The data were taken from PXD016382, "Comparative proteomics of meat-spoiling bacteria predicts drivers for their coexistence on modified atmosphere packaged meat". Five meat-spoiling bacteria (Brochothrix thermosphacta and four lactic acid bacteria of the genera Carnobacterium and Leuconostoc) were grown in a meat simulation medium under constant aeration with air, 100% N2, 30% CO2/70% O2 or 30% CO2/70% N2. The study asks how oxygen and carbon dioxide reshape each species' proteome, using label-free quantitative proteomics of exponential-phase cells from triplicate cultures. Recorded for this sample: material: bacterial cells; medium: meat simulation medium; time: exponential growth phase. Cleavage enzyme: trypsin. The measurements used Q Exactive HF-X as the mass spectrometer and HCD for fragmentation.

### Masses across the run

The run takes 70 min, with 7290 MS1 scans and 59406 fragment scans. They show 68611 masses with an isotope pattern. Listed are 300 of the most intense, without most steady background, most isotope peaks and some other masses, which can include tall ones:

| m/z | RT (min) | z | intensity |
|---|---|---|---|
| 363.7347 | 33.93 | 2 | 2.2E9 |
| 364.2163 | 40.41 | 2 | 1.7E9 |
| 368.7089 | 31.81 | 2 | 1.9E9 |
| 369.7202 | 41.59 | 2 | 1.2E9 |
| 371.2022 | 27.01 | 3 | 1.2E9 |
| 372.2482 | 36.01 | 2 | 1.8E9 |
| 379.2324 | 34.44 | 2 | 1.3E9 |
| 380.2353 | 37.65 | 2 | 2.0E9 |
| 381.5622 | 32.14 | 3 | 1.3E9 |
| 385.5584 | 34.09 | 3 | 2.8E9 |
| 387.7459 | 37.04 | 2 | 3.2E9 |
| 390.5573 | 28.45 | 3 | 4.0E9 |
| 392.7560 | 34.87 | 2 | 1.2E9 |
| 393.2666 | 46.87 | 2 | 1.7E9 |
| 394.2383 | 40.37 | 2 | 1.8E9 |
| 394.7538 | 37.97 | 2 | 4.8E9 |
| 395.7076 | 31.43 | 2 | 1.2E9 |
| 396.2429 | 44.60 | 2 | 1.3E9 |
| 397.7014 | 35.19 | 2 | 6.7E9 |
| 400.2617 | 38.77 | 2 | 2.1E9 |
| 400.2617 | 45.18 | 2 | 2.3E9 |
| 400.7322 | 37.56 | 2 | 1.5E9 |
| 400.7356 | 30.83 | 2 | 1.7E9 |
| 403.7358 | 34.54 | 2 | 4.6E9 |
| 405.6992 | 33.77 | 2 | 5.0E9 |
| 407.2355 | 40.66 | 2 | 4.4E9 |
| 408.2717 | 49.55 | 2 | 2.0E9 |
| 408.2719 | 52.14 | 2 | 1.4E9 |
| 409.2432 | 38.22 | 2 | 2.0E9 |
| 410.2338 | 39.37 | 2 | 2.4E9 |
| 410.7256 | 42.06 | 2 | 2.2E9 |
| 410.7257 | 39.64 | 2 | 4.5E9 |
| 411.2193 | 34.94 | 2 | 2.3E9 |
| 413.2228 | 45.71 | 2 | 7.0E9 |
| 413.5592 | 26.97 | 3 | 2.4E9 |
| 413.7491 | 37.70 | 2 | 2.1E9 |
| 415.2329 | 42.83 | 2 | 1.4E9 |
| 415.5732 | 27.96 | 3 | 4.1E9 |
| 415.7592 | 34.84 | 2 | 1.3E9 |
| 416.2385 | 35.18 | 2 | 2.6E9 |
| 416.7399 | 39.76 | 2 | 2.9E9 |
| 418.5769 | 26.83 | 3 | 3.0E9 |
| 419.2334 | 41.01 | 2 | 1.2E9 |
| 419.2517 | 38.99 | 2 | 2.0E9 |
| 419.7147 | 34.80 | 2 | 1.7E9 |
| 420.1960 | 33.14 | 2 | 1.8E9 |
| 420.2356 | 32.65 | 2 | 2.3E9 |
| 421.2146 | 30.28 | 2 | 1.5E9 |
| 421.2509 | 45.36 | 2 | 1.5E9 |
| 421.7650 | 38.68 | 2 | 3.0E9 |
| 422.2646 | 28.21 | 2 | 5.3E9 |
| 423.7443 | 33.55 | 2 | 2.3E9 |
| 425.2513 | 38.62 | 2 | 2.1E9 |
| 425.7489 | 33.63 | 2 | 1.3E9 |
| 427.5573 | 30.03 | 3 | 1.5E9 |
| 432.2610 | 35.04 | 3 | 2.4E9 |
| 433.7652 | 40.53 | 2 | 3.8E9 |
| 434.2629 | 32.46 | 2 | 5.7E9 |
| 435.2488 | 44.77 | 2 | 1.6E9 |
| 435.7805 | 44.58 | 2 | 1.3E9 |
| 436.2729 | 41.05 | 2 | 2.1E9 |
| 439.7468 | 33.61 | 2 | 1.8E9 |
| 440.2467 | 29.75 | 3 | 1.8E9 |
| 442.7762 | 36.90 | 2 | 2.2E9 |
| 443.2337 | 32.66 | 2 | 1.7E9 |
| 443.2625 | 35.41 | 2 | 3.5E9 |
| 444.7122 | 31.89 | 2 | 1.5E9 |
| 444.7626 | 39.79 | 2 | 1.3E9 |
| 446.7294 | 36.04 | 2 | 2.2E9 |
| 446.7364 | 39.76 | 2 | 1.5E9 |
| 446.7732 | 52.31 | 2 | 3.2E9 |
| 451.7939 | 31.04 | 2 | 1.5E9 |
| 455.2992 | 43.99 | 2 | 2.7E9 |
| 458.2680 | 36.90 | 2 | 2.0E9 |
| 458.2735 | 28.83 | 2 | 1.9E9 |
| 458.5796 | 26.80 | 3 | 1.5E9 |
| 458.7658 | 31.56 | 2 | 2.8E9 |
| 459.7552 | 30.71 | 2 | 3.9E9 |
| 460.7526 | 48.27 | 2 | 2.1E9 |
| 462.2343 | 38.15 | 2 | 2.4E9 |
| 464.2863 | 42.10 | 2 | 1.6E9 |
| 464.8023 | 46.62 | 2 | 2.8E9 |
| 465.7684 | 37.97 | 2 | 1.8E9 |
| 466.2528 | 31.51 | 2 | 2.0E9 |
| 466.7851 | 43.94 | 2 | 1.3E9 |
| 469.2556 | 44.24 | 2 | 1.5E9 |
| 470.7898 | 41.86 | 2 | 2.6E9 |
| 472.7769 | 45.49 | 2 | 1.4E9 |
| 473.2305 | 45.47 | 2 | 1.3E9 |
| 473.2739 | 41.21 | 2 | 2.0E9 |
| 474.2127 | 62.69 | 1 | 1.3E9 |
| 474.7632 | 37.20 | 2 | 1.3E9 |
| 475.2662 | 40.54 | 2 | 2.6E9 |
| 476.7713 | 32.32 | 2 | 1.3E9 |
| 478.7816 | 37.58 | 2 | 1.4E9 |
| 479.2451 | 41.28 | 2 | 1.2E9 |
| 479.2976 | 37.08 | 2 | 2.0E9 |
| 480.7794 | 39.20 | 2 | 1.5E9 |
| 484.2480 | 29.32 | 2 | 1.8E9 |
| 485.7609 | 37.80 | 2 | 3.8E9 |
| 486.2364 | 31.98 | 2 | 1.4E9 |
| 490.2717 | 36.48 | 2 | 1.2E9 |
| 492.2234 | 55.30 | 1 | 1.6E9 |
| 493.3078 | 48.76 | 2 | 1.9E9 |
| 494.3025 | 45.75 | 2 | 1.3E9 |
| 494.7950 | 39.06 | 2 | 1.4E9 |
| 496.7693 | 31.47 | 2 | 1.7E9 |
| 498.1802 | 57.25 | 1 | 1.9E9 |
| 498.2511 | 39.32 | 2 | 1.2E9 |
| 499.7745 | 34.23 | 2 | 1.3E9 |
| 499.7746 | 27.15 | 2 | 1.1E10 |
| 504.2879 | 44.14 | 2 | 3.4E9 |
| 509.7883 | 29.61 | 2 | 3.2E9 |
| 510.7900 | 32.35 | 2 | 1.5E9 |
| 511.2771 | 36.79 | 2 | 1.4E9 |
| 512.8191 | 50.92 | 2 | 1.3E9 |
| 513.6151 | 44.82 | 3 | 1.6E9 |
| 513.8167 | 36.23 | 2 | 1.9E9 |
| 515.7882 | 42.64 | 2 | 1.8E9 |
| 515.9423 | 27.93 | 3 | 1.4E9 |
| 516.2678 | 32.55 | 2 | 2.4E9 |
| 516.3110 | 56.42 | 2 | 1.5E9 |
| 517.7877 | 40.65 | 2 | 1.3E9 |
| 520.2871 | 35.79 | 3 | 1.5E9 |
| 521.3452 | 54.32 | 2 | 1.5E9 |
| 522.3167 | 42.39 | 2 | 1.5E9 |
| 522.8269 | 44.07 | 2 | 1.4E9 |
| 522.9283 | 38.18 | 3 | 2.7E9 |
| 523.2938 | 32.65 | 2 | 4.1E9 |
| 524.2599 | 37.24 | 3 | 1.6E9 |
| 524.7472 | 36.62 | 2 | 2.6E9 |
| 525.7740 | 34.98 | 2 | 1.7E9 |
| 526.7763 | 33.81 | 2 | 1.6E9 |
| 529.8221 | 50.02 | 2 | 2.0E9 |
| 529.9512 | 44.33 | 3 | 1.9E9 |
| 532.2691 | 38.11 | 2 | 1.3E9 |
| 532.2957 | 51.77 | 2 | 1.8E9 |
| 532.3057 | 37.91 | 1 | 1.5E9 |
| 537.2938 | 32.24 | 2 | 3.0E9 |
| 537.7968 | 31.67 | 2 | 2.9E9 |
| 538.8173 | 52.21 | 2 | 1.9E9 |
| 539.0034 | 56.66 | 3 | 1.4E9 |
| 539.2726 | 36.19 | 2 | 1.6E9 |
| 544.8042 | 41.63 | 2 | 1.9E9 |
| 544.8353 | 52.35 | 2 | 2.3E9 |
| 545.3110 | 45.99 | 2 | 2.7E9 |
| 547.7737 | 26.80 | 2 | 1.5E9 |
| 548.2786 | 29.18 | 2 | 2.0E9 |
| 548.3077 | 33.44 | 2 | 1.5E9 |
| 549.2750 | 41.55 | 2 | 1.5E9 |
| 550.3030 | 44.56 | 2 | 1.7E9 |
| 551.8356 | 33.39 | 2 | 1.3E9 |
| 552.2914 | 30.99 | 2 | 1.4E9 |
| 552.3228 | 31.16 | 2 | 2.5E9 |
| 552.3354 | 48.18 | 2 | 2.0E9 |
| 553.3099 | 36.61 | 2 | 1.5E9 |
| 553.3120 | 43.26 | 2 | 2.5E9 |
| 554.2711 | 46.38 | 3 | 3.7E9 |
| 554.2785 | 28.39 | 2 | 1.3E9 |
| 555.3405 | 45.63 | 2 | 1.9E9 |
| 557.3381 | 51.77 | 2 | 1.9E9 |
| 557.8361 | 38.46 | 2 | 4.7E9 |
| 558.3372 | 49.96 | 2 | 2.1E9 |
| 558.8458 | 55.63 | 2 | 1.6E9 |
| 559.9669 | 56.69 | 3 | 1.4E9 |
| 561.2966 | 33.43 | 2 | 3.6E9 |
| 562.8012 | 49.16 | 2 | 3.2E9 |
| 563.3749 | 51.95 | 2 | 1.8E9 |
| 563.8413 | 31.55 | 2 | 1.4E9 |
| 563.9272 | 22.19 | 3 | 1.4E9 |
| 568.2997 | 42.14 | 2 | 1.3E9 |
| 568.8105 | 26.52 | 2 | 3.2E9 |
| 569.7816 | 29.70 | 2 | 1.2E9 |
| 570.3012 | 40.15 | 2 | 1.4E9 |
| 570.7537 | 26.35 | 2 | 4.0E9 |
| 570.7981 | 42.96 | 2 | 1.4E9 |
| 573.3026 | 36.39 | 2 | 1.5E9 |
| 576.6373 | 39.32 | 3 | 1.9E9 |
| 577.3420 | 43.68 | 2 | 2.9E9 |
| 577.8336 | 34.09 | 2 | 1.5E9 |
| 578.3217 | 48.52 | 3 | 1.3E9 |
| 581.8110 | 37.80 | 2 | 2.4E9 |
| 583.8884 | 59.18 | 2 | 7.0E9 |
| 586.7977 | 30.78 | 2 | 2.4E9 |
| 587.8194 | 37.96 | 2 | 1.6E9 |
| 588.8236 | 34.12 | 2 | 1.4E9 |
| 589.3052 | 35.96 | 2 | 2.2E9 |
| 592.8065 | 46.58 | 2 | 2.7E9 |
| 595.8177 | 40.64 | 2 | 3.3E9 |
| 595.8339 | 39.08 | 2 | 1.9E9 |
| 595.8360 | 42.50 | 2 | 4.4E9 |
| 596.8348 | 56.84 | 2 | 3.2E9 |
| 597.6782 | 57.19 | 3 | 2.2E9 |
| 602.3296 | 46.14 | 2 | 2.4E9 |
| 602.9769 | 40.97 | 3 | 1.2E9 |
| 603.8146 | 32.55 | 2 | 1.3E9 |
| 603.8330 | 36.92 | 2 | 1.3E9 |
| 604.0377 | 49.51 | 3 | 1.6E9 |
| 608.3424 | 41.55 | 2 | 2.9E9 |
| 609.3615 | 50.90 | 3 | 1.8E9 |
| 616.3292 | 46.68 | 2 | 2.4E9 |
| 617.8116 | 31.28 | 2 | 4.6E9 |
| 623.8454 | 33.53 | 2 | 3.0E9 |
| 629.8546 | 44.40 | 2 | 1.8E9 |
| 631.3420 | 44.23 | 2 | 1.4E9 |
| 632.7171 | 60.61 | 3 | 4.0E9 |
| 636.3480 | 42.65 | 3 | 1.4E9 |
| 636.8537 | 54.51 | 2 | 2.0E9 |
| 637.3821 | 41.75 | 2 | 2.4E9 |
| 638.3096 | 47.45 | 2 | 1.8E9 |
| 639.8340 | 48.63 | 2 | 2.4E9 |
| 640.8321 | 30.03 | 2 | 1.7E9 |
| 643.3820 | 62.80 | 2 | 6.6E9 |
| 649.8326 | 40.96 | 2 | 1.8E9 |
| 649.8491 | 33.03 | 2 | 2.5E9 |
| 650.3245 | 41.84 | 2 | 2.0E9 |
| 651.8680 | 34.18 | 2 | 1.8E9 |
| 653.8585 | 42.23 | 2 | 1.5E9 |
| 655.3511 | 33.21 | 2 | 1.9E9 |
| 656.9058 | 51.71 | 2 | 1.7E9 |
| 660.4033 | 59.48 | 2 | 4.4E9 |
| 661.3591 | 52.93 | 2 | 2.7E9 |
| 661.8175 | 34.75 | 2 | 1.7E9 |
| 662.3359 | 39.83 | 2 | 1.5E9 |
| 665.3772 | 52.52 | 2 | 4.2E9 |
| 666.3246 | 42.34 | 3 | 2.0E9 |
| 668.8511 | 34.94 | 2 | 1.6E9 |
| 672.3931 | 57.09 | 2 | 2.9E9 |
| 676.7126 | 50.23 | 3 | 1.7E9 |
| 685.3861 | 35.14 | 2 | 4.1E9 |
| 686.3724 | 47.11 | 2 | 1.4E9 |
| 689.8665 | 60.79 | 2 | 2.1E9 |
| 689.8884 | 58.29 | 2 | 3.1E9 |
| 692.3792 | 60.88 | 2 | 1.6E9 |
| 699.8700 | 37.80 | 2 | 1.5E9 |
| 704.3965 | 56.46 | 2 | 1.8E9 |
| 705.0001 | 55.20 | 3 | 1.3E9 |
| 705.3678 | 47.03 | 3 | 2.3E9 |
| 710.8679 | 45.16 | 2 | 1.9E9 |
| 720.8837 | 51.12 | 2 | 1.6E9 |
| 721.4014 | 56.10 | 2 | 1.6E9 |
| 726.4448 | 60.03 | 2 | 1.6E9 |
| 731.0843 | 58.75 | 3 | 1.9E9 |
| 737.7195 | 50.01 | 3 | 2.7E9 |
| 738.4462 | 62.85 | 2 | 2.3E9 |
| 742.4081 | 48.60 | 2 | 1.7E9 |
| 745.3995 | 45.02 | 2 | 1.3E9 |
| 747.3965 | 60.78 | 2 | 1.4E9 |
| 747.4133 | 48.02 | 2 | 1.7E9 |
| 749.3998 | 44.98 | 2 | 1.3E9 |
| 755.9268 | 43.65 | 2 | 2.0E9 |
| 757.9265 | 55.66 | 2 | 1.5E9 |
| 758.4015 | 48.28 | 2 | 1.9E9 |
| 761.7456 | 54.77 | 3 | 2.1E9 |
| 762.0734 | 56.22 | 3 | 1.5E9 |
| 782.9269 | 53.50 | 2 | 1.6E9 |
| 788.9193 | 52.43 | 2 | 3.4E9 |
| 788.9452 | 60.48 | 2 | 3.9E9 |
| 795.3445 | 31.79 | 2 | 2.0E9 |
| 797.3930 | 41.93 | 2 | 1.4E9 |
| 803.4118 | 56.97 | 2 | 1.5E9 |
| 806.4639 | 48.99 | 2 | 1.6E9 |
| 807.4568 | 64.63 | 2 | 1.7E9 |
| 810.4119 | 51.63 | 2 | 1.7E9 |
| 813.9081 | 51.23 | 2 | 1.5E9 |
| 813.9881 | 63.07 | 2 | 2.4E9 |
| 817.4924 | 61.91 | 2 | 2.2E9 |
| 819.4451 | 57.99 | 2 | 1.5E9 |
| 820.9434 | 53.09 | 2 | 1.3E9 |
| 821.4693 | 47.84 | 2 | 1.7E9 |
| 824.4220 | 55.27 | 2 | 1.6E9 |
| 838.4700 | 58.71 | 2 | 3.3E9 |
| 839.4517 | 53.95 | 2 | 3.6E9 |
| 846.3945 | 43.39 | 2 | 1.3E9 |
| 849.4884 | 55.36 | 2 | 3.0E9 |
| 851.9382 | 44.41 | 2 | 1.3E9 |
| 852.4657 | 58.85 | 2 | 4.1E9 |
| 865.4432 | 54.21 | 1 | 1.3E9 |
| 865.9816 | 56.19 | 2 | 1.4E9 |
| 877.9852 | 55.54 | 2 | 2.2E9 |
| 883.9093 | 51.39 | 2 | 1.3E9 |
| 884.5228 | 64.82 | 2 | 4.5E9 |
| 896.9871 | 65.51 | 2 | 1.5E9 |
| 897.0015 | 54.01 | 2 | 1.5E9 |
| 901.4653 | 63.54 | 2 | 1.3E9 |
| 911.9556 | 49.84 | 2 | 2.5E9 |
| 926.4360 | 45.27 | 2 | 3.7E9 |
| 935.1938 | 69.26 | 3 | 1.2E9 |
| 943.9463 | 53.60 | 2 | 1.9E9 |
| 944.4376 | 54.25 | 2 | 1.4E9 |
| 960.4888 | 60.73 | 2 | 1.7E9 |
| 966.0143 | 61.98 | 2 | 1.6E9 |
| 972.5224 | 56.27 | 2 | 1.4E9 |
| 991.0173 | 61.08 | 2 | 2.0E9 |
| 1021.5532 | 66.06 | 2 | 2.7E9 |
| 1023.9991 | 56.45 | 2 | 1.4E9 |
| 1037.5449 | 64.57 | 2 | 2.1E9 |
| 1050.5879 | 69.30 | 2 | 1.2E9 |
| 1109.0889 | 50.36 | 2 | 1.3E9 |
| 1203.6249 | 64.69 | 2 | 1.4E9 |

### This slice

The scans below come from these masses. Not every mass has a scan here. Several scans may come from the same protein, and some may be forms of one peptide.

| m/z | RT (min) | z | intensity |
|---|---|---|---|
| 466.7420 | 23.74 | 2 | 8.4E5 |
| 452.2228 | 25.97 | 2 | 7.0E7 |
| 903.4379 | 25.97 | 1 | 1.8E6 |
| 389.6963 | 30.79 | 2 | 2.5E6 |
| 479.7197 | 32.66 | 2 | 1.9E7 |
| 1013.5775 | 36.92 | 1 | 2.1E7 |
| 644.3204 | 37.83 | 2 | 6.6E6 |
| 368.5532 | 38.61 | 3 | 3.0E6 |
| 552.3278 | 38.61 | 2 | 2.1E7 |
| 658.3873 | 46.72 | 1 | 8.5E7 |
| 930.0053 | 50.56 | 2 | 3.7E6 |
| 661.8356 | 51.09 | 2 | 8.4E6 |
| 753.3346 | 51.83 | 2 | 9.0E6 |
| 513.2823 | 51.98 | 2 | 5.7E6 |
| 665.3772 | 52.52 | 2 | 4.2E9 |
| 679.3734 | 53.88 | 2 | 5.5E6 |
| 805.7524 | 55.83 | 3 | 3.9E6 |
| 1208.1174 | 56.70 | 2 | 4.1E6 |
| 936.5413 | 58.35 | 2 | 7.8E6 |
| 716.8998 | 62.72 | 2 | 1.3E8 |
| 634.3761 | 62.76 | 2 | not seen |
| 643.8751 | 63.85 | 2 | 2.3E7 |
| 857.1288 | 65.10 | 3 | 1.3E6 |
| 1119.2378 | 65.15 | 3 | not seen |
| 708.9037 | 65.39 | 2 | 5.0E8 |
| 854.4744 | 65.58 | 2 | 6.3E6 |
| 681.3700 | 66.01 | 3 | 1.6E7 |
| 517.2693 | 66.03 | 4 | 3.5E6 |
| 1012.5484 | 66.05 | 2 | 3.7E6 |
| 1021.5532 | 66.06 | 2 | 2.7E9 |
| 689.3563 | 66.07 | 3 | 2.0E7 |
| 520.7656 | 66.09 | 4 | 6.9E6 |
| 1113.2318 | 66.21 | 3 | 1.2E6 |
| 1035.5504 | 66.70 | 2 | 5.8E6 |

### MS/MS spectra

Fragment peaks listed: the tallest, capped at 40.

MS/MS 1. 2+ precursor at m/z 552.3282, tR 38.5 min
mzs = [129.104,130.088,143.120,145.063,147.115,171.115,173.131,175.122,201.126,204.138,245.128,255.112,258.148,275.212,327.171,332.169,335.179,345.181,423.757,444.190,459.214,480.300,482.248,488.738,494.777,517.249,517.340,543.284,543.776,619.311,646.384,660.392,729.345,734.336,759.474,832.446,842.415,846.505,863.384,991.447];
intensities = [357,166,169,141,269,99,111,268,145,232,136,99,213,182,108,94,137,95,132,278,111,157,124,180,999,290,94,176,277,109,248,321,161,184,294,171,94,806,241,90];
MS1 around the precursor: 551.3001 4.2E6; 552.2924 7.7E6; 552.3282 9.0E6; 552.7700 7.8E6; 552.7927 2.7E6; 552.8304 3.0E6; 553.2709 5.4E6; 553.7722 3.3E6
Sequence: SGLSLEEIKK
Probability correct: 0.99
From: Dihydroxyacetone kinase, N-terminal domain (dhaK, A0A2X0QPI5)
Peak labels:
129.10,y1-H2O
130.09,y1-NH3
145.06,b2
147.12,y1
258.15,b3
275.21,y2
327.17,b4-H2O
345.18,b4
423.76,y7²⁺
459.21,internal-SLEE
480.30,y8²⁺
517.34,y4
646.38,y5
759.47,y6
846.51,y7
Probably co-isolated: DRGDWVISR (2+, m/z 552.29): y1 175.12, b4 444.19, y5 660.39, b6 729.35, y7 832.45

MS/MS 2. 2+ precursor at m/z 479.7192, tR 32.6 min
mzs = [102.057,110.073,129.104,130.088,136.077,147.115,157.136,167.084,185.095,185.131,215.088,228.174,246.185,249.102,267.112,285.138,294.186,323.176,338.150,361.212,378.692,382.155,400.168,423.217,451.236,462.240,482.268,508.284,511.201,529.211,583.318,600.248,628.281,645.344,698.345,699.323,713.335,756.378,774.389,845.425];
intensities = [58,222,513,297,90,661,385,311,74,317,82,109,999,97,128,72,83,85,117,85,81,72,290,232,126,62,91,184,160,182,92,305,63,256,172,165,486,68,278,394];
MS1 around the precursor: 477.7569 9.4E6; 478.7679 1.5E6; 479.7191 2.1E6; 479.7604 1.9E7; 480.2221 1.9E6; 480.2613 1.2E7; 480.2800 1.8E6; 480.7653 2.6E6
Sequence: EMDTSTFK
Probability correct: 0.99
From: Thioredoxin (CNY62_03835, A0A1D2KBJ1)
Peak labels:
102.06,a1
129.10,y1-H2O
130.09,y1-NH3
147.12,y1
294.19,y2
482.27,y4
583.32,y5
698.35,y6
Probably co-isolated: IAEHFDVK (2+, m/z 479.76): b2 185.13, y2 246.19, y3 361.21, b4 451.24, y4 508.28, y5 645.34, b6 713.34, y6 774.39, y7 845.43

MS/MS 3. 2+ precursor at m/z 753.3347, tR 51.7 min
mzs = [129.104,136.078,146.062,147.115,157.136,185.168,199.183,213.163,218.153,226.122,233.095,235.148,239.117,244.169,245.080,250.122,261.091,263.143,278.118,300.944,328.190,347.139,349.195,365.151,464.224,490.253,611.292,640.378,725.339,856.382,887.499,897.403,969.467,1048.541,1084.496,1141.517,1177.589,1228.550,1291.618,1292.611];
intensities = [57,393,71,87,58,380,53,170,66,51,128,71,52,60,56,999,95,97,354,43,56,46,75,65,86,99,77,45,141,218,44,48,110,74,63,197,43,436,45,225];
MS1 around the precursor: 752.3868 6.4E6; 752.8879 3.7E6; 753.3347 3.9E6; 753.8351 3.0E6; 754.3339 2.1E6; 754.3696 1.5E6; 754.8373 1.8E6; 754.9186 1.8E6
Sequence: NYSGDIMNFDMAK
Probability correct: 0.99
From: Dihydroxyacetone kinase, N-terminal domain (dhaK, A0A2X0QPI5)
Peak labels:
129.10,y1-H2O
136.08,imm. Y
147.12,y1
218.15,y2
250.12,a2
261.09,b2-NH3
278.12,b2
347.14,b3-H2O
349.20,y3
365.15,b3
464.22,y4
611.29,y5
725.34,y6
856.38,y7
969.47,y8
1084.50,y9
1141.52,y10
1228.55,y11

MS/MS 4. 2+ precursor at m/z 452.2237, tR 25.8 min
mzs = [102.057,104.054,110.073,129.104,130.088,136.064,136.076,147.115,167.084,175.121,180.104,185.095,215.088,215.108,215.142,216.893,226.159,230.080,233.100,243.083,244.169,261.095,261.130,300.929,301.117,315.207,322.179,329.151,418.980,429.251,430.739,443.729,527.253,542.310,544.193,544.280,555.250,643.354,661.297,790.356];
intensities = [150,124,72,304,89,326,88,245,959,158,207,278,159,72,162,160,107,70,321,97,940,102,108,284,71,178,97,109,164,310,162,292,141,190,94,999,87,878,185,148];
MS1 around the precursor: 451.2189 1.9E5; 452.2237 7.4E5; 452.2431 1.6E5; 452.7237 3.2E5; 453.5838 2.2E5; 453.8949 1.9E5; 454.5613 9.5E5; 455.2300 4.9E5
Sequence: EMVDNAPK
Probability correct: 0.99
From: Large ribosomal subunit protein bL12 (rplL, A0A1D2L462)
Peak labels:
102.06,a1
104.05,imm. M
129.10,y1-H2O
130.09,y1-NH3
147.12,y1
215.11,internal-VD
226.16,y2-H2O
230.08,internal-DN
233.10,a2
243.08,b2-H2O
244.17,y2
261.10,b2
301.12,internal-DNA
315.21,y3
322.18,y6²⁺
329.15,internal-VDN
429.25,y4
527.25,y5-NH3
544.28,y5
643.35,y6

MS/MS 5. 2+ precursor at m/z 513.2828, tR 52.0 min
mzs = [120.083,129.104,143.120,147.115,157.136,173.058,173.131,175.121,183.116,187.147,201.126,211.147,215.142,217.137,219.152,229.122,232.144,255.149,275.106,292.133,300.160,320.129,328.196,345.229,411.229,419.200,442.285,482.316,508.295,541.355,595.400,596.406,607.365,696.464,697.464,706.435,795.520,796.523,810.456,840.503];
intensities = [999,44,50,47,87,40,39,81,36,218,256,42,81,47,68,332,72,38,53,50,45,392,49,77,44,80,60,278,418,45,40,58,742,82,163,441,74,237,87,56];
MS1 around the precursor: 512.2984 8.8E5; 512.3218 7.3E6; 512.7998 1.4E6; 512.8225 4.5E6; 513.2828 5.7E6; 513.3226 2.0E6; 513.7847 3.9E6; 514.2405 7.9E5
Sequence: DGFVVYIGR
Probability correct: 0.99
From: Thioredoxin (CNY62_03835, A0A1D2KBJ1)
Peak labels:
120.08,imm. F
173.06,b2
175.12,y1
232.14,y2
292.13,a3
320.13,b3
345.23,y3
419.20,b4
508.30,y4
607.37,y5
706.44,y6

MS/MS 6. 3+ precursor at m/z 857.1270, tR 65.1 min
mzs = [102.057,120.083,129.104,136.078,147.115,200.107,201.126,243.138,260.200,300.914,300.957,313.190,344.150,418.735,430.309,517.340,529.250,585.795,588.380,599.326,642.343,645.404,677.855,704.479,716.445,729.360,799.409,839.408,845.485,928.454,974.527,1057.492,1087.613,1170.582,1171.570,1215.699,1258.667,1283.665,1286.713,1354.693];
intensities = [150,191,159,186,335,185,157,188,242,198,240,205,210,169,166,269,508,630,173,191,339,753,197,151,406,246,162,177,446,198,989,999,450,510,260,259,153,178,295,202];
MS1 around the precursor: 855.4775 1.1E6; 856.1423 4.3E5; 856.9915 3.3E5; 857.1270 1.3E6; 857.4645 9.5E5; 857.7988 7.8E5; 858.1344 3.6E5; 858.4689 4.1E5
Sequence: EAAAK(cam)AEAEEILAQLEEAGASAVIK
Probability correct: 0.25
Alternative assignments: (cam)-EAAAKAEAEEILAQLEEAGASAVIK - 0.15; E(cam)AAAKAEAEEILAQLEEAGASAVIK - 0.10
From: Large ribosomal subunit protein bL12 (rplL, A0A1D2L462), if the peptide is right
Peak labels (top candidate):
102.06,a1
129.10,y1-H2O
147.12,y1
200.11,internal-AQ
243.14,internal-EI
260.20,y2
313.19,internal-LAQ
430.31,y4
517.34,y5
529.25,b10²⁺
585.80,b11²⁺
588.38,y6
599.33,b6
642.34,b12²⁺
645.40,y7
677.86,b13²⁺
716.45,y8
799.41,b8
845.49,y9
928.45,b9
974.53,y10
1057.49,b10
1087.61,y11
1170.58,b11
1283.67,b12
1286.71,y13
1354.69,b13

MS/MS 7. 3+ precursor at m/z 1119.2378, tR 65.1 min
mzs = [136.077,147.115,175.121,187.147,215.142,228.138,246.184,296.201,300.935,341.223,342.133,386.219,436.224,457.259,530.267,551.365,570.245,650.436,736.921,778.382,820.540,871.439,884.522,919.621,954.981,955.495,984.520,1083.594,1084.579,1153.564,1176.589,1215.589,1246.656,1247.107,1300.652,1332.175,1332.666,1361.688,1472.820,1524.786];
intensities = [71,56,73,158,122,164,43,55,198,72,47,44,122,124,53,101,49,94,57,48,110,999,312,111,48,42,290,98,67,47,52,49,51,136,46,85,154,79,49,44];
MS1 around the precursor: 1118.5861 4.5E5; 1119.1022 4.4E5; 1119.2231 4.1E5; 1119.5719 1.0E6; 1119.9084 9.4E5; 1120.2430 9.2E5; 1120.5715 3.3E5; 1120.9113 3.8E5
Sequence: SNTNIYAQLIDDVN(deam)GVTLASASNIEKDFDVK
Probability correct: 0.40
Alternative assignments: SNTNIYAQLIDDVNGVTLASASN(deam)IEKDFDVK - 0.05
From: Large ribosomal subunit protein uL18 (rplR, A0A1D2LJI8), if the peptide is right
Peak labels (top candidate):
136.08,imm. Y
147.12,y1
246.18,y2
530.27,b5
954.98,y18²⁺
1176.59,y10-H2O
1215.59,b11-H2O
1332.18,y25²⁺
1332.67,y25²⁺ iso1

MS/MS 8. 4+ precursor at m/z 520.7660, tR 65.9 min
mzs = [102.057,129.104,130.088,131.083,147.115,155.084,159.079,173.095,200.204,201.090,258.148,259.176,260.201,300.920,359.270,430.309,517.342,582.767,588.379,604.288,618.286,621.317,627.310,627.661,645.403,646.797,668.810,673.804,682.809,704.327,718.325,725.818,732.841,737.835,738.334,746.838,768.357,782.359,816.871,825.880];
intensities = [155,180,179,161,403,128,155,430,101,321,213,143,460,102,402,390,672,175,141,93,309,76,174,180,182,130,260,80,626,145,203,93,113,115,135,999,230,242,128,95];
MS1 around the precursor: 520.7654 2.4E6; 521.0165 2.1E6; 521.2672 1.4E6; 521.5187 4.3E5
Sequence: AEAEEILAQLEEAGASAVIK, carrying a calcium ion in place of two protons (+37.947 Da) at an undetermined site
Probability correct: 0.40
From: Large ribosomal subunit protein bL12 (rplL, A0A1D2L462), if the peptide is right
Peak labels:
102.06,imm. E
129.10,y1-H2O
130.09,y1-NH3
131.08,internal-AS-CO
147.12,y1
159.08,internal-AS
173.10,a2
201.09,b2
258.15,internal-SAV
259.18,y5²⁺
260.20,y2
359.27,y3
430.31,y4
517.34,y5
588.38,y6
627.31,y12²⁺
645.40,y7

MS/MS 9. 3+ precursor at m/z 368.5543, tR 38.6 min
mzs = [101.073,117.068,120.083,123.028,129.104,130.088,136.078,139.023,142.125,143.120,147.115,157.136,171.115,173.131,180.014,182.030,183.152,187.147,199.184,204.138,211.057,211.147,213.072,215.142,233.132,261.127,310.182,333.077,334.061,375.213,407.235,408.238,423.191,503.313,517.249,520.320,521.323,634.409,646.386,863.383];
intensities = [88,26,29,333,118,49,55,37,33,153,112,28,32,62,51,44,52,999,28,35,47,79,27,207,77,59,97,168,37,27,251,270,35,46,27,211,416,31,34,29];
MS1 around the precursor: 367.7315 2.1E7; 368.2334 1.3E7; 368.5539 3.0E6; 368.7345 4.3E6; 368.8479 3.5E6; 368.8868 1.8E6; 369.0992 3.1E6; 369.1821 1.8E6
Sequence: SGLSLEEIKK
Probability correct: 0.60
From: Dihydroxyacetone kinase, N-terminal domain (dhaK, A0A2X0QPI5), if the peptide is right
Peak labels:
117.07,a2
130.09,y1-NH3
147.12,y1
646.39,y5

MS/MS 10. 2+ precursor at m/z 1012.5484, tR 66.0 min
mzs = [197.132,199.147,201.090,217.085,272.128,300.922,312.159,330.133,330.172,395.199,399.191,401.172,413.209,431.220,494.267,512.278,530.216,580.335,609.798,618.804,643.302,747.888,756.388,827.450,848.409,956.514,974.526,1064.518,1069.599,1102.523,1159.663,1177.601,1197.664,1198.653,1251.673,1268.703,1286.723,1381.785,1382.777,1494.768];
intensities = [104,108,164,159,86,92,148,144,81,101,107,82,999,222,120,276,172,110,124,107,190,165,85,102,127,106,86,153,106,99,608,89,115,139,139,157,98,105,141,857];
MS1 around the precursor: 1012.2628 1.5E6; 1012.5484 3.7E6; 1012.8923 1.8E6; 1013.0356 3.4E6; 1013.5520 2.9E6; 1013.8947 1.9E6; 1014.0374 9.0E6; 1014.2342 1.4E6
Sequence: AEAEEILAQLEEAGAS(-h2o)AVIK
Probability correct: 0.30
Alternative assignments: AEAEEILAQLEE(-h2o)AGASAVIK - 0.25; AEAEEILAQLE(-h2o)EAGASAVIK - 0.25
From: Large ribosomal subunit protein bL12 (rplL, A0A1D2L462), if the peptide is right
Peak labels (top candidate):
201.09,b2
272.13,b3
330.13,internal-EAE
401.17,b4
530.22,b5
643.30,b6
756.39,b7
956.51,y10
1069.60,y11
1197.66,y12
1251.67,y13-NH3
1268.70,y13
1381.79,y14
1382.78,y14 iso1

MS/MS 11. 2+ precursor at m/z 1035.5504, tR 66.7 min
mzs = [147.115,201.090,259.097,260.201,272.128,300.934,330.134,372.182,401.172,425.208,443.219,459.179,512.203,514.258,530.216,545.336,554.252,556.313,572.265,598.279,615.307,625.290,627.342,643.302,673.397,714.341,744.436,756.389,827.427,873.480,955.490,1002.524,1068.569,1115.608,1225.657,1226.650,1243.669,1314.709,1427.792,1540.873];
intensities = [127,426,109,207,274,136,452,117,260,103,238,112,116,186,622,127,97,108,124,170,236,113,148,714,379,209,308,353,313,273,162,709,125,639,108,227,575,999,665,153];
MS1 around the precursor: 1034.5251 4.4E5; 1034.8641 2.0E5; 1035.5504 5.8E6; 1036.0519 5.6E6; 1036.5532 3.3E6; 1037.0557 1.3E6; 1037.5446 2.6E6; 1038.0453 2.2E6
Sequence: AEAEEILAQLEEAGAS(fo)AVIK
Probability correct: 0.85
From: Large ribosomal subunit protein bL12 (rplL, A0A1D2L462)
Peak labels:
147.12,y1
201.09,b2
259.10,internal-EE
260.20,y2
272.13,b3
330.13,internal-EAE
372.18,internal-EEI
401.17,b4
443.22,internal-AEEI
459.18,internal-EAEE
512.20,b5-H2O
530.22,b5
545.34,y5
615.31,a6
625.29,b6-H2O
643.30,b6
673.40,y7
744.44,y8
756.39,b7
827.43,b8
873.48,y9
955.49,b9
1002.52,y10
1068.57,b10
1115.61,y11
1225.66,y12-H2O
1226.65,y12-NH3
1243.67,y12
1314.71,y13
1427.79,y14
1540.87,y15

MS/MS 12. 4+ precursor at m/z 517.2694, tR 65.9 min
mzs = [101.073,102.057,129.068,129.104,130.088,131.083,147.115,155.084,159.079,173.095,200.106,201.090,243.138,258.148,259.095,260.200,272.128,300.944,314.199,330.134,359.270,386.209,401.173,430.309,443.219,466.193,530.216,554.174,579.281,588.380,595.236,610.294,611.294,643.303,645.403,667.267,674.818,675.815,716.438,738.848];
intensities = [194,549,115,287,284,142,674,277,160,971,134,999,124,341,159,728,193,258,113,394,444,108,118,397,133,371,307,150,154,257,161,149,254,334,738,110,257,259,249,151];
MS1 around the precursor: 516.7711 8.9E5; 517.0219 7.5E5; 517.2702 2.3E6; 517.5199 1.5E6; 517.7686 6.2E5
Compared with scan 11, the neutral mass is about 4.04 Da lighter. Shared peaks include scan 11's b2, b3, b4, b5, b6, y1 and y2.
Sequence: AEAEEILAQLEEAGASAVIK, carrying an aluminium ion in place of three protons (+23.958 Da) at an undetermined site
Probability correct: 0.90
From: Large ribosomal subunit protein bL12 (rplL, A0A1D2L462)
Peak labels:
101.07,imm. Q
102.06,imm. E
129.07,internal-AG
129.10,y1-H2O
130.09,y1-NH3
131.08,internal-AS-CO
147.12,y1
159.08,internal-AS
173.10,a2
200.11,internal-AQ
201.09,b2
243.14,internal-EI
258.15,internal-SAV
259.10,internal-EE
260.20,y2
272.13,b3
314.20,y7-H2O²⁺
330.13,internal-EAE
359.27,y3
401.17,b4
430.31,y4
443.22,internal-AEEI
466.19,internal-AQLE(al)
530.22,b5
588.38,y6
643.30,b6
645.40,y7
716.44,y8

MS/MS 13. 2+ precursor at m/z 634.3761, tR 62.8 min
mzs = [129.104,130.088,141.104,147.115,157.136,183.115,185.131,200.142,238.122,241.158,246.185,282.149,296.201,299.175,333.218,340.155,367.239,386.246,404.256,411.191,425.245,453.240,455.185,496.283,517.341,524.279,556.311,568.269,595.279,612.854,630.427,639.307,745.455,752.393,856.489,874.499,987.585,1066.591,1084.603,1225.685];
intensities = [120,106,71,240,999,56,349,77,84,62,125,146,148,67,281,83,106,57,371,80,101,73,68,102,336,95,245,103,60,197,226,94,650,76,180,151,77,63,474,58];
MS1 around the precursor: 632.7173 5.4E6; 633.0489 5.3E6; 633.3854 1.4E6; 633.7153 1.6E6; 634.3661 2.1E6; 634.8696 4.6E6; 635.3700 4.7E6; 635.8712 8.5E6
Sequence: ALNIE(-h2o)DIIASVK
Probability correct: 0.60
Alternative assignments: ALNIED(-h2o)IIASVK - 0.05
From: Large ribosomal subunit protein bL12 (rplL, A0A1D2L462), if the peptide is right
Peak labels (top candidate):
129.10,y1-H2O
130.09,y1-NH3
147.12,y1
157.14,a2
185.13,b2
246.19,y2
282.15,b3-NH3
299.18,b3
333.22,y3
340.16,internal-IE(-h2o)D
386.25,y4-H2O
404.26,y4
453.24,internal-IE(-h2o)DI
517.34,y5
630.43,y6
745.46,y7
856.49,y8
1066.59,y10-NH3

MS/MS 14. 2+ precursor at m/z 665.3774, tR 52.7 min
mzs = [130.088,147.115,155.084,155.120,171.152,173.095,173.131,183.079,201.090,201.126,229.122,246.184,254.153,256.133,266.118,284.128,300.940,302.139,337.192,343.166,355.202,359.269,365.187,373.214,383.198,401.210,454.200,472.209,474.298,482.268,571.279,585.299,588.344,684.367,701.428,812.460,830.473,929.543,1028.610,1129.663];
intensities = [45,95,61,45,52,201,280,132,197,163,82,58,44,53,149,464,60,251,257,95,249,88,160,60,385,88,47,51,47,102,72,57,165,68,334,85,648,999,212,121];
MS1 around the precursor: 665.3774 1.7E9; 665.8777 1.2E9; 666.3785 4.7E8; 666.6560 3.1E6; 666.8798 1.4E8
Sequence: EATVVELNDLVK
Probability correct: 0.99
From: Large ribosomal subunit protein bL12 (rplL, A0A1D2L462)
Peak labels:
130.09,y1-NH3
147.12,y1
173.10,a2
173.13,internal-TV-CO
183.08,b2-H2O
201.09,b2
201.13,internal-TV
229.12,internal-VE
246.18,y2
284.13,b3-H2O
302.14,b3
343.17,internal-LND
359.27,y3
373.21,a4
383.20,b4-H2O
401.21,b4
472.21,internal-ELND
474.30,y4
482.27,b5-H2O
588.34,y5
701.43,y6
812.46,y7-H2O
830.47,y7
929.54,y8
1028.61,y9
1129.66,y10

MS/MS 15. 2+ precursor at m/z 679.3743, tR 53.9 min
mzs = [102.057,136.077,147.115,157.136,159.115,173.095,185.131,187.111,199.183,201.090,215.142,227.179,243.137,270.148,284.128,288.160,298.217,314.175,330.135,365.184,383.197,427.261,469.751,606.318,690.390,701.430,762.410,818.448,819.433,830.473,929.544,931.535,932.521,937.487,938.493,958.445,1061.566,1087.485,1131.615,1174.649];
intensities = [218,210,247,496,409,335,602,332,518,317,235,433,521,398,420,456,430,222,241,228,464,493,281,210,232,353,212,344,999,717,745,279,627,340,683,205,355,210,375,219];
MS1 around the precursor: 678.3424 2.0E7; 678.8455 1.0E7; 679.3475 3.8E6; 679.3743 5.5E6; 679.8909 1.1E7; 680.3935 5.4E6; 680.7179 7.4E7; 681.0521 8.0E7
Compared with scan 14, this peptide measures about 27.99 Da heavier. The peaks in common include that scan's b2, y1, y6, y7 and y8. Moved by the same mass: that scan's b3 to 330.14.
Sequence: EAT(fo)VVELNDLVK
Probability correct: 0.80
From: Large ribosomal subunit protein bL12 (rplL, A0A1D2L462), if the peptide is right
Peak labels:
102.06,a1
147.12,y1
173.10,a2
201.09,b2
330.14,b3
701.43,y6
830.47,y7
929.54,y8

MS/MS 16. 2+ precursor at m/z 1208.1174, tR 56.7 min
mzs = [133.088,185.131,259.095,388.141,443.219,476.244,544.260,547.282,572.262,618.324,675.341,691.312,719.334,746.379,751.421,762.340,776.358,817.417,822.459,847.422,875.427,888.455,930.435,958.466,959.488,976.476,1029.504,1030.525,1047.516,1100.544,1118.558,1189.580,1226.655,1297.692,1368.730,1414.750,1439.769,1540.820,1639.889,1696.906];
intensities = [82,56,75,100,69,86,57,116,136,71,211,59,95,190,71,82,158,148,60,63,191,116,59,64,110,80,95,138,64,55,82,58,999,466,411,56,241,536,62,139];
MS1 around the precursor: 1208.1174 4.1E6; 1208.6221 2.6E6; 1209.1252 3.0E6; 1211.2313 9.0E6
Sequence: AIEEEFGVTAAAPVAAAAAGAAAEEK
Probability correct: 0.90
From: Large ribosomal subunit protein bL12 (rplL, A0A1D2L462)
Peak labels:
185.13,b2
259.10,internal-EE
388.14,internal-EEE
443.22,b4
476.24,y4
547.28,y5
572.26,b5
618.32,y6
675.34,y7
719.33,b6
746.38,y8
776.36,b7
817.42,y9
875.43,b8
888.46,y10
958.47,b9-H2O
959.49,y11
976.48,b9
1029.50,b10-H2O
1030.53,y12
1047.52,b10
1100.54,b11-H2O
1118.56,b11
1189.58,b12
1226.66,y14
1297.69,y15
1368.73,y16
1439.77,y17
1540.82,y18
1639.89,y19
1696.91,y20

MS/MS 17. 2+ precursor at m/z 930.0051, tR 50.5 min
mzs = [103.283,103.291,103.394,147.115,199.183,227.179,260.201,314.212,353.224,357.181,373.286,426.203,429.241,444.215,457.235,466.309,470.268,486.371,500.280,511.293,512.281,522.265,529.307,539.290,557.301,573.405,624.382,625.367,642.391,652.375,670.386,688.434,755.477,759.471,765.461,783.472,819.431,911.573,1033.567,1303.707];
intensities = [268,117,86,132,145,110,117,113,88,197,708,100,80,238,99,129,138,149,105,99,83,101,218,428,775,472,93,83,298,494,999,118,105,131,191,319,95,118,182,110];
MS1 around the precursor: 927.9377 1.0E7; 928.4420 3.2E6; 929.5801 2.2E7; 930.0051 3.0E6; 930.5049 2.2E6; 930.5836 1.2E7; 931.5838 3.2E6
Sequence: LIDDVNGVTLASASNIEK
Probability correct: 0.85
From: Large ribosomal subunit protein uL18 (rplR, A0A1D2LJI8)
Peak labels:
147.12,y1
199.18,a2
227.18,b2
314.21,a3
429.24,a4
457.24,b4
819.43,y8
1033.57,y10
1303.71,y13

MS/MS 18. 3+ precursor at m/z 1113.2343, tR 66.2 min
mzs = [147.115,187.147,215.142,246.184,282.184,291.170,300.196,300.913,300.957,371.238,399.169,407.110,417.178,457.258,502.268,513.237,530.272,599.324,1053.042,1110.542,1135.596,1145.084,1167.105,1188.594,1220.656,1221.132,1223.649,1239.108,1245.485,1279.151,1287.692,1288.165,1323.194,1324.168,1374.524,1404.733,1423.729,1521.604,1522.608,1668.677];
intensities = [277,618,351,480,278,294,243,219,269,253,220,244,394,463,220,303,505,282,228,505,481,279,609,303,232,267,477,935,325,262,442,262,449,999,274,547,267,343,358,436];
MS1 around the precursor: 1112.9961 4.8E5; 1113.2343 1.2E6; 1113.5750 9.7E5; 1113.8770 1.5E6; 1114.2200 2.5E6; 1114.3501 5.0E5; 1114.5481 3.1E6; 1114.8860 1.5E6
Sequence: SNTNIYAQLIDDVN(-nh3)GVTLASASNIEKDFDVK
Probability correct: 0.35
From: Large ribosomal subunit protein uL18 (rplR, A0A1D2LJI8), if the peptide is right
Peak labels:
147.12,y1
246.18,y2
399.17,b4-H2O
417.18,b4
502.27,a5
513.24,b5-NH3
530.27,b5
1053.04,y20²⁺
1110.54,y21²⁺
1167.11,y22²⁺
1223.65,y23²⁺
1279.15,y24-NH3²⁺
1323.19,y25²⁺
1404.73,y26²⁺
1423.73,y13

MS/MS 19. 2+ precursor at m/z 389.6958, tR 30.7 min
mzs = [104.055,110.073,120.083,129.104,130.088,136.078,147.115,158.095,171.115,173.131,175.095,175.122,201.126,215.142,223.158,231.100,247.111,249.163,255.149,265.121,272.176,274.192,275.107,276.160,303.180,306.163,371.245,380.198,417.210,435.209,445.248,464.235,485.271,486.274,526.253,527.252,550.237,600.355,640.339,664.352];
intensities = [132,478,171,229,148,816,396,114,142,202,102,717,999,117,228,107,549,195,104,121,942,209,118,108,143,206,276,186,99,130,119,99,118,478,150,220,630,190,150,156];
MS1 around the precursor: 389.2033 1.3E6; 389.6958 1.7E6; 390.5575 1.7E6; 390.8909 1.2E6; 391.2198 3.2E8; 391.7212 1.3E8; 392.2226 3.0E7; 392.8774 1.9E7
Sequence: unknown

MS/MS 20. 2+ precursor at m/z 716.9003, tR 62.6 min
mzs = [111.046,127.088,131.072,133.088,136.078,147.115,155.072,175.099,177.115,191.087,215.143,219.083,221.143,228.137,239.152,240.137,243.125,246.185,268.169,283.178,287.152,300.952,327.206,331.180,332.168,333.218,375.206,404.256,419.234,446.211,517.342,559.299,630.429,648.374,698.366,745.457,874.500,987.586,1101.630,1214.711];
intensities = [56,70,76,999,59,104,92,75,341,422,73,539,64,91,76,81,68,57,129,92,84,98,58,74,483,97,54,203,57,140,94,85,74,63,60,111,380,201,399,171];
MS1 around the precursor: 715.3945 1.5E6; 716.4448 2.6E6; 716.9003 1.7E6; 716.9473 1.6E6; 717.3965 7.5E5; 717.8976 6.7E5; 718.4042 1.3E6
Sequence: M(ox)ALNIEDIIASVK
Probability correct: 0.99
From: Large ribosomal subunit protein bL12 (rplL, A0A1D2L462)
Peak labels:
147.12,y1
191.09,a2
219.08,b2
228.14,internal-LN
246.19,y2
268.17,b3-CH4SO
332.17,b3
333.22,y3
404.26,y4
446.21,b4
517.34,y5
559.30,b5
630.43,y6
745.46,y7
874.50,y8
987.59,y9
1101.63,y10
1214.71,y11

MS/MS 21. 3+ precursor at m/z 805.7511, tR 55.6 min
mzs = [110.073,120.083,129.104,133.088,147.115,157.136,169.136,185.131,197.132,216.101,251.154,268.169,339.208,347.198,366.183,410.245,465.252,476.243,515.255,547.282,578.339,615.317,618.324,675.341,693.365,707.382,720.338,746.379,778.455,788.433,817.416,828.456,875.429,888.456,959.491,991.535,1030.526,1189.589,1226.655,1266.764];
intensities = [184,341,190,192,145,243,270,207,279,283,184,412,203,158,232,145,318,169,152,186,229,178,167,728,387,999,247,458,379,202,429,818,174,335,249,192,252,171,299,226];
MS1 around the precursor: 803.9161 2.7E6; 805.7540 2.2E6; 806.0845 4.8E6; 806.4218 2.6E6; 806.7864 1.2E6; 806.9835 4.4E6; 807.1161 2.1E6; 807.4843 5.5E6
The same neutral mass as scan 16, at another charge. Shared peaks include that scan's y6, y7, y8, y9, y10, y11, y12 and y14.
Sequence: AIEEEFGVTAAAPVAAAAAGAAAEEK
Probability correct: 0.90
From: Large ribosomal subunit protein bL12 (rplL, A0A1D2L462)
Peak labels:
120.08,imm. F
129.10,y1-H2O
147.12,y1
157.14,a2
185.13,b2
268.17,internal-APV
339.21,internal-AAPV
410.25,internal-PVAAA
476.24,y4
547.28,y5
618.32,y6
675.34,y7
746.38,y8
817.42,y9
875.43,b8
888.46,y10
959.49,y11
1030.53,y12
1189.59,b12
1226.66,y14

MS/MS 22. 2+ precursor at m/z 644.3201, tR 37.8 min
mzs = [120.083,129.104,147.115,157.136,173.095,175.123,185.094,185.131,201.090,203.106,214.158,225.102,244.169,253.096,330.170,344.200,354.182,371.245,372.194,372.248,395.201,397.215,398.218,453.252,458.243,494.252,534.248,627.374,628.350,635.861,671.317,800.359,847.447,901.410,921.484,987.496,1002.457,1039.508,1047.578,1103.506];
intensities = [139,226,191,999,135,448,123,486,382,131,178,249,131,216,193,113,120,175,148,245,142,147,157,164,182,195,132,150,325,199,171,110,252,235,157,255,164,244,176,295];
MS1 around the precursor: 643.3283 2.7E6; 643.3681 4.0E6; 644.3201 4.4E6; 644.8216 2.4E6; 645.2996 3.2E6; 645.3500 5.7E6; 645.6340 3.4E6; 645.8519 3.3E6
Sequence: AITTTEFETM(ox)K
Probability correct: 0.99
From: Thioredoxin (CNY62_03835, A0A1D2KBJ1)
Peak labels:
120.08,imm. F
129.10,y1-H2O
147.12,y1
157.14,a2
185.13,b2
395.20,y3
671.32,y5
800.36,y6
901.41,y7
1002.46,y8
1039.51,y9-CH4SO
1103.51,y9

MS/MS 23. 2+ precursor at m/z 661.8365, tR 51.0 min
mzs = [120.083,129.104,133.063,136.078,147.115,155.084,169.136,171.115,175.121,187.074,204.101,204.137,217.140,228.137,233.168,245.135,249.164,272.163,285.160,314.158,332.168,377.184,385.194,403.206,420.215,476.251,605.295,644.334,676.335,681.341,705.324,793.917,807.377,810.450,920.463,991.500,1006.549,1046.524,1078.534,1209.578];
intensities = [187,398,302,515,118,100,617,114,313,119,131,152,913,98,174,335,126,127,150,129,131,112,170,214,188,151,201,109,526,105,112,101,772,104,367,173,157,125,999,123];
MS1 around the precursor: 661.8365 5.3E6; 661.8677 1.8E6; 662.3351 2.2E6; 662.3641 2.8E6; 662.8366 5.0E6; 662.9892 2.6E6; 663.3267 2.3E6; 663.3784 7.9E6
Sequence: IMSALMAEVSDR
Probability correct: 0.99
From: ABC transporter ATP-binding protein (BTBSAS_40018, A0A1D2K9G5)
Peak labels:
175.12,y1
217.14,a2
245.14,b2
272.16,internal-SAL
314.16,b3-H2O
332.17,b3
377.18,y3
385.19,b4-H2O
403.21,b4
476.25,y4
605.30,y5
676.34,y6
807.38,y7
920.46,y8
991.50,y9
1078.53,y10
1209.58,y11

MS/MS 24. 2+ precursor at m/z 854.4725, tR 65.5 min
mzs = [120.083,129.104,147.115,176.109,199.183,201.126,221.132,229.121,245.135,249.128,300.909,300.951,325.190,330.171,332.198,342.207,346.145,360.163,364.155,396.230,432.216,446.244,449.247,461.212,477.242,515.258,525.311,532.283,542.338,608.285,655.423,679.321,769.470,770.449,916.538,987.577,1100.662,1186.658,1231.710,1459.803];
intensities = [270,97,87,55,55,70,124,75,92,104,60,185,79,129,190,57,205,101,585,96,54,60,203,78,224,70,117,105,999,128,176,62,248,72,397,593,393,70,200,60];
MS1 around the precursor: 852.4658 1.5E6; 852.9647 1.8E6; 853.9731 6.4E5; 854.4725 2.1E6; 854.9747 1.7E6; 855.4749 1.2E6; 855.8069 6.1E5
Sequence: FTDLMLAFNLPINAK
Probability correct: 0.99
From: ABC transporter ATP-binding protein (BTBSAS_40018, A0A1D2K9G5)
Peak labels:
120.08,imm. F
129.10,y1-H2O
147.12,y1
201.13,y2-NH3
221.13,a2
229.12,internal-DL
245.14,internal-LM
249.13,b2
325.19,internal-NLP
330.17,internal-TDL
332.20,y3
346.15,b3-H2O
360.16,internal-DLM
364.16,b3
396.23,internal-PINA
446.24,internal-LAFN
449.25,a4
461.21,internal-TDLM
477.24,b4
525.31,y5-NH3
542.34,y5
608.29,b5
655.42,y6
769.47,y7
916.54,y8
987.58,y9
1100.66,y10
1231.71,y11

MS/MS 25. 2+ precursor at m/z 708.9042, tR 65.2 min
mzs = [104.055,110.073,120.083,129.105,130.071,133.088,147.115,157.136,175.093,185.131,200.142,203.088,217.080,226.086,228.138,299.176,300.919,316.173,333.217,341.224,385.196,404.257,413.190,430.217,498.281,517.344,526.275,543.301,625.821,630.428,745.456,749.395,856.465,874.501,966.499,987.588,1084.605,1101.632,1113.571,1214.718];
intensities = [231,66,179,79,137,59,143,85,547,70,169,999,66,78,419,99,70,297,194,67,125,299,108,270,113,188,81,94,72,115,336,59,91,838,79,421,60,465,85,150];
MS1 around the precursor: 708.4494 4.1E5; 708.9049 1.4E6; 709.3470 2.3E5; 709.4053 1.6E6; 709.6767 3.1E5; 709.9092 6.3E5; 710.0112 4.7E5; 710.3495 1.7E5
Compared with scan 20, this peptide measures about 15.99 Da lighter. The peaks in common include scan 20's y4, y5, y6, y7, y8, y9, y10 and y11. Shifted by that mass: that scan's b2 to 203.09, b3 to 316.17, b4 to 430.22, b5 to 543.30.
Sequence: MALNIEDIIASVK
Probability correct: 0.99
From: Large ribosomal subunit protein bL12 (rplL, A0A1D2L462)
Peak labels:
104.06,imm. M
129.11,y1-H2O
147.12,y1
157.14,internal-AL-CO
175.09,a2
185.13,internal-AL
200.14,internal-LN-CO
203.09,b2
228.14,internal-LN
299.18,internal-ALN
316.17,b3
333.22,y3
341.22,internal-LNI
404.26,y4
413.19,b4-NH3
430.22,b4
517.34,y5
526.28,b5-NH3
543.30,b5
630.43,y6
745.46,y7
874.50,y8
987.59,y9
1084.61,y10-NH3
1101.63,y10
1214.72,y11

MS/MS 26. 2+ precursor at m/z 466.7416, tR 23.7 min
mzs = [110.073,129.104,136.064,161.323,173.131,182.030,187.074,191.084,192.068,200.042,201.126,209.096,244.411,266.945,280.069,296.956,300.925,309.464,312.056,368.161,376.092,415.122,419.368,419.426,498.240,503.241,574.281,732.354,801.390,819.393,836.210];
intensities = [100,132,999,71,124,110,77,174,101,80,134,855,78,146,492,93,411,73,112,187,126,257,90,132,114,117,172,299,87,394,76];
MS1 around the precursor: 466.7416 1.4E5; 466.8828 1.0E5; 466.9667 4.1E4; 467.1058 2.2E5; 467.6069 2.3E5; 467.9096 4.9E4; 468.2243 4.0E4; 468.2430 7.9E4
Sequence: ISGTAAC(cam)PR
Probability correct: 0.98
From: Large ribosomal subunit protein uL18 (rplR, A0A1D2LJI8)
Peak labels:
173.13,a2
201.13,b2
503.24,y4
574.28,y5
732.35,y7
801.39,y8-H2O
819.39,y8

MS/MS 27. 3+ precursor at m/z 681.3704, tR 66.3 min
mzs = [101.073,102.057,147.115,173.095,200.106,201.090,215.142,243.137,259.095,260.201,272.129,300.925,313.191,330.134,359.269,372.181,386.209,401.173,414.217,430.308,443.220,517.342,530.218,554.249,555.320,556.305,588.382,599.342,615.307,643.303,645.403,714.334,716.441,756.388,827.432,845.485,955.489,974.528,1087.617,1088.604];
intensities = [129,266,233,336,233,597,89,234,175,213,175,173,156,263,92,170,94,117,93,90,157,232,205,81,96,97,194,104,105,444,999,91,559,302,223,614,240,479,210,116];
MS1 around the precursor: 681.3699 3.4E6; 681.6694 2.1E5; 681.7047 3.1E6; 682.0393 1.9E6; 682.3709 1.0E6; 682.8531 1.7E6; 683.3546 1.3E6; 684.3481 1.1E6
Compared with scan 12, the neutral mass is about 23.96 Da lighter. Recurring here: that scan's b6, y1, y2, y3, y4, y6, y7 and y8.
Sequence: AEAEEILAQLEEAGASAVIK
Probability correct: 0.99
From: Large ribosomal subunit protein bL12 (rplL, A0A1D2L462)
Peak labels:
101.07,imm. Q
102.06,imm. E
147.12,y1
173.10,a2
200.11,internal-AQ
201.09,b2
215.14,internal-EI-CO
243.14,internal-EI
259.10,internal-EE
260.20,y2
272.13,b3
313.19,internal-LAQ
330.13,internal-EAE
359.27,y3
372.18,internal-EEI
401.17,b4
430.31,y4
443.22,internal-AEEI
517.34,y5
530.22,b5
588.38,y6
599.34,y12-H2O²⁺
615.31,a6
643.30,b6
645.40,y7
716.44,y8
756.39,b7
827.43,b8
845.49,y9
955.49,b9
974.53,y10
1087.62,y11

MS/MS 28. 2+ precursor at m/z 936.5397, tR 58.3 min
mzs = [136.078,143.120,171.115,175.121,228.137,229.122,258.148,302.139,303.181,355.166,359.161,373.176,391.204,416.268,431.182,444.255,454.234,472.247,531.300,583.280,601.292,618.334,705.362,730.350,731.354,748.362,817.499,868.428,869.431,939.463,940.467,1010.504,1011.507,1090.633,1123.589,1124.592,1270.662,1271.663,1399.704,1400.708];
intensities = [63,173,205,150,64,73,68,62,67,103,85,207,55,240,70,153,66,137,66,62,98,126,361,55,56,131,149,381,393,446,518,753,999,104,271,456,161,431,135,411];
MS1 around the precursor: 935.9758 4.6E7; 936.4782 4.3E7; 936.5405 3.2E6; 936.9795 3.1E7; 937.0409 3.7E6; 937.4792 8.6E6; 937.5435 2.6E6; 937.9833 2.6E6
Sequence: LLNNLDVSSVPTLM(ox)VIK
Probability correct: 0.60
From: Thioredoxin (CNY62_03835, A0A1D2KBJ1), if the peptide is right
Peak labels:
817.50,y7
939.46,b9-NH3
940.47,b9-NH3 iso1
1090.63,y10

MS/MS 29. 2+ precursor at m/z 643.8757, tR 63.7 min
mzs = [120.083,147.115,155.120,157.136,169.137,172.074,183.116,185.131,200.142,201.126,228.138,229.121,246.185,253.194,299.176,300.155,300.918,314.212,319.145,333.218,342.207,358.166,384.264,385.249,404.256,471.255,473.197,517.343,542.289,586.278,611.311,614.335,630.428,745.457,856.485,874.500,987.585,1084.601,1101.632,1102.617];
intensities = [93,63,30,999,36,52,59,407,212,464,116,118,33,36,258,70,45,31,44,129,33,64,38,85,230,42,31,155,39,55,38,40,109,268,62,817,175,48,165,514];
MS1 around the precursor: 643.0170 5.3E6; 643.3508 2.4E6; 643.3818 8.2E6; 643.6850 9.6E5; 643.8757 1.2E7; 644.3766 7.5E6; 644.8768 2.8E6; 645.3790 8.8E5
Compared with scan 25, the neutral mass is about 130.06 Da lighter. Shared peaks include scan 25's y1, y3, y4, y5, y6, y7, y8 and y9.
Sequence: ALN(deam)IEDIIASVK
Probability correct: 0.90
Alternative assignments: ALNIEDIIASVK isolated at M+1 - 0.05
From: Large ribosomal subunit protein bL12 (rplL, A0A1D2L462)
Peak labels (top candidate):
147.12,y1
157.14,a2
185.13,b2
201.13,internal-LN(deam)-CO
229.12,internal-LN(deam)
246.19,y2
333.22,y3
342.21,internal-LN(deam)I
358.17,internal-N(deam)IE
385.25,internal-IIAS
404.26,y4
471.26,internal-LN(deam)IE
473.20,internal-N(deam)IED
517.34,y5
542.29,b5
630.43,y6
745.46,y7
856.49,y8-H2O
874.50,y8
987.59,y9
1084.60,y10-H2O
1102.62,y10

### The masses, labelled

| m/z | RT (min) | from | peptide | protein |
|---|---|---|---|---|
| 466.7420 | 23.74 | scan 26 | ISGTAAC(cam)PR | rplR |
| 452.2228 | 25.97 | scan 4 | EMVDNAPK | rplL |
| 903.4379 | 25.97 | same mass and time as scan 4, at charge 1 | EMVDNAPK | rplL |
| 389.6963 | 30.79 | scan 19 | unlabelled | - |
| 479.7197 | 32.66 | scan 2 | EMDTSTFK | Thioredoxin (A0A1D2KBJ1) |
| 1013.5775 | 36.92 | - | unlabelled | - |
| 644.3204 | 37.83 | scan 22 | AITTTEFETM(ox)K | Thioredoxin (A0A1D2KBJ1) |
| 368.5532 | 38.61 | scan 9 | SGLSLEEIKK (uncertain) | dhaK, if the peptide is right |
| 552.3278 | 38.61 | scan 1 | SGLSLEEIKK | dhaK |
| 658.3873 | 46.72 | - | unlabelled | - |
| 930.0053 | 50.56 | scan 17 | LIDDVNGVTLASASNIEK | rplR |
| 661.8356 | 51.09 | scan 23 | IMSALMAEVSDR | ABC transporter ATP-binding protein (A0A1D2K9G5) |
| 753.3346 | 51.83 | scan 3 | NYSGDIMNFDMAK | dhaK |
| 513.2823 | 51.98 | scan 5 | DGFVVYIGR | Thioredoxin (A0A1D2KBJ1) |
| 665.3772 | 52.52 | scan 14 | EATVVELNDLVK | rplL |
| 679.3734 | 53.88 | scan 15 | EAT(fo)VVELNDLVK (uncertain) | rplL, if the peptide is right |
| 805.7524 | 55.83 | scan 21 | AIEEEFGVTAAAPVAAAAAGAAAEEK | rplL |
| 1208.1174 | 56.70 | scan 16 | AIEEEFGVTAAAPVAAAAAGAAAEEK | rplL |
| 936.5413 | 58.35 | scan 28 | LLNNLDVSSVPTLM(ox)VIK (uncertain) | Thioredoxin (A0A1D2KBJ1), if the peptide is right |
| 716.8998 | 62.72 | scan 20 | M(ox)ALNIEDIIASVK | rplL |
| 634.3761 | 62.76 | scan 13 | ALNIE(-h2o)DIIASVK (uncertain) | rplL, if the peptide is right |
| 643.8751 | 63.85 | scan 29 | ALN(deam)IEDIIASVK | rplL |
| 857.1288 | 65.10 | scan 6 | EAAAK(cam)AEAEEILAQLEEAGASAVIK (only a guess) | rplL, if the peptide is right |
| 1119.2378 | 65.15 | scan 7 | SNTNIYAQLIDDVN(deam)GVTLASASNIEKDFDVK (only a guess) | rplR, if the peptide is right |
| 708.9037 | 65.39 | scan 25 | MALNIEDIIASVK | rplL |
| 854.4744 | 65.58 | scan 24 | FTDLMLAFNLPINAK | ABC transporter ATP-binding protein (A0A1D2K9G5) |
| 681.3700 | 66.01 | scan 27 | AEAEEILAQLEEAGASAVIK | rplL |
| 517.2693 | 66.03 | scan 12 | AEAEEILAQLEEAGASAVIK + an aluminium ion in place of three protons (+23.958 Da) (site open) | rplL |
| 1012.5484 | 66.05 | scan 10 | AEAEEILAQLEEAGAS(-h2o)AVIK (only a guess) | rplL, if the peptide is right |
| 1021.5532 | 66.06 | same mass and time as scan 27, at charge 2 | AEAEEILAQLEEAGASAVIK | rplL |
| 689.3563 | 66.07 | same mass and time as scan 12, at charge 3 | AEAEEILAQLEEAGASAVIK, carrying an aluminium ion in place of three protons (+23.958 Da) at an undetermined site | rplL |
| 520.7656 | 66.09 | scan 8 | AEAEEILAQLEEAGASAVIK with a calcium ion in place of two protons (+37.947 Da); the site is not settled (only a guess) | rplL, if the peptide is right |
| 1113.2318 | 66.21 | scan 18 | SNTNIYAQLIDDVN(-nh3)GVTLASASNIEKDFDVK (only a guess) | rplR, if the peptide is right |
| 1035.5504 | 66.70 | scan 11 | AEAEEILAQLEEAGAS(fo)AVIK | rplL |

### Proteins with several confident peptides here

- Scans 1 and 3: 2 peptides of Dihydroxyacetone kinase, N-terminal domain (dhaK, A0A2X0QPI5). These scans cover residues 105-117 and 166-175 of its 329 residues. Scan 9 may belong here too.
- Scans 2, 5 and 22: 3 peptides of Thioredoxin (CNY62_03835, A0A1D2KBJ1). These scans cover residues 32-50 and 54-62 of its 149 residues. Scan 28 may belong here too.
- Scans 4, 11, 12, 14, 16, 20, 21, 25, 27 and 29: 6 peptides of Large ribosomal subunit protein bL12 (rplL, A0A1D2L462). These scans cover residues 1-51, 85-92 and 101-120 of its 120 residues. Scans 6, 8, 10, 13 and 15 may belong here too.
- Scans 17 and 26: 2 peptides of Large ribosomal subunit protein uL18 (rplR, A0A1D2LJI8). These scans cover residues 22-30 and 44-61 of its 119 residues. Scans 7 and 18 may belong here too.
- Scans 23 and 24: 2 peptides of ABC transporter ATP-binding protein (BTBSAS_40018, A0A1D2K9G5). These scans cover residues 108-122 and 164-175 of its 290 residues.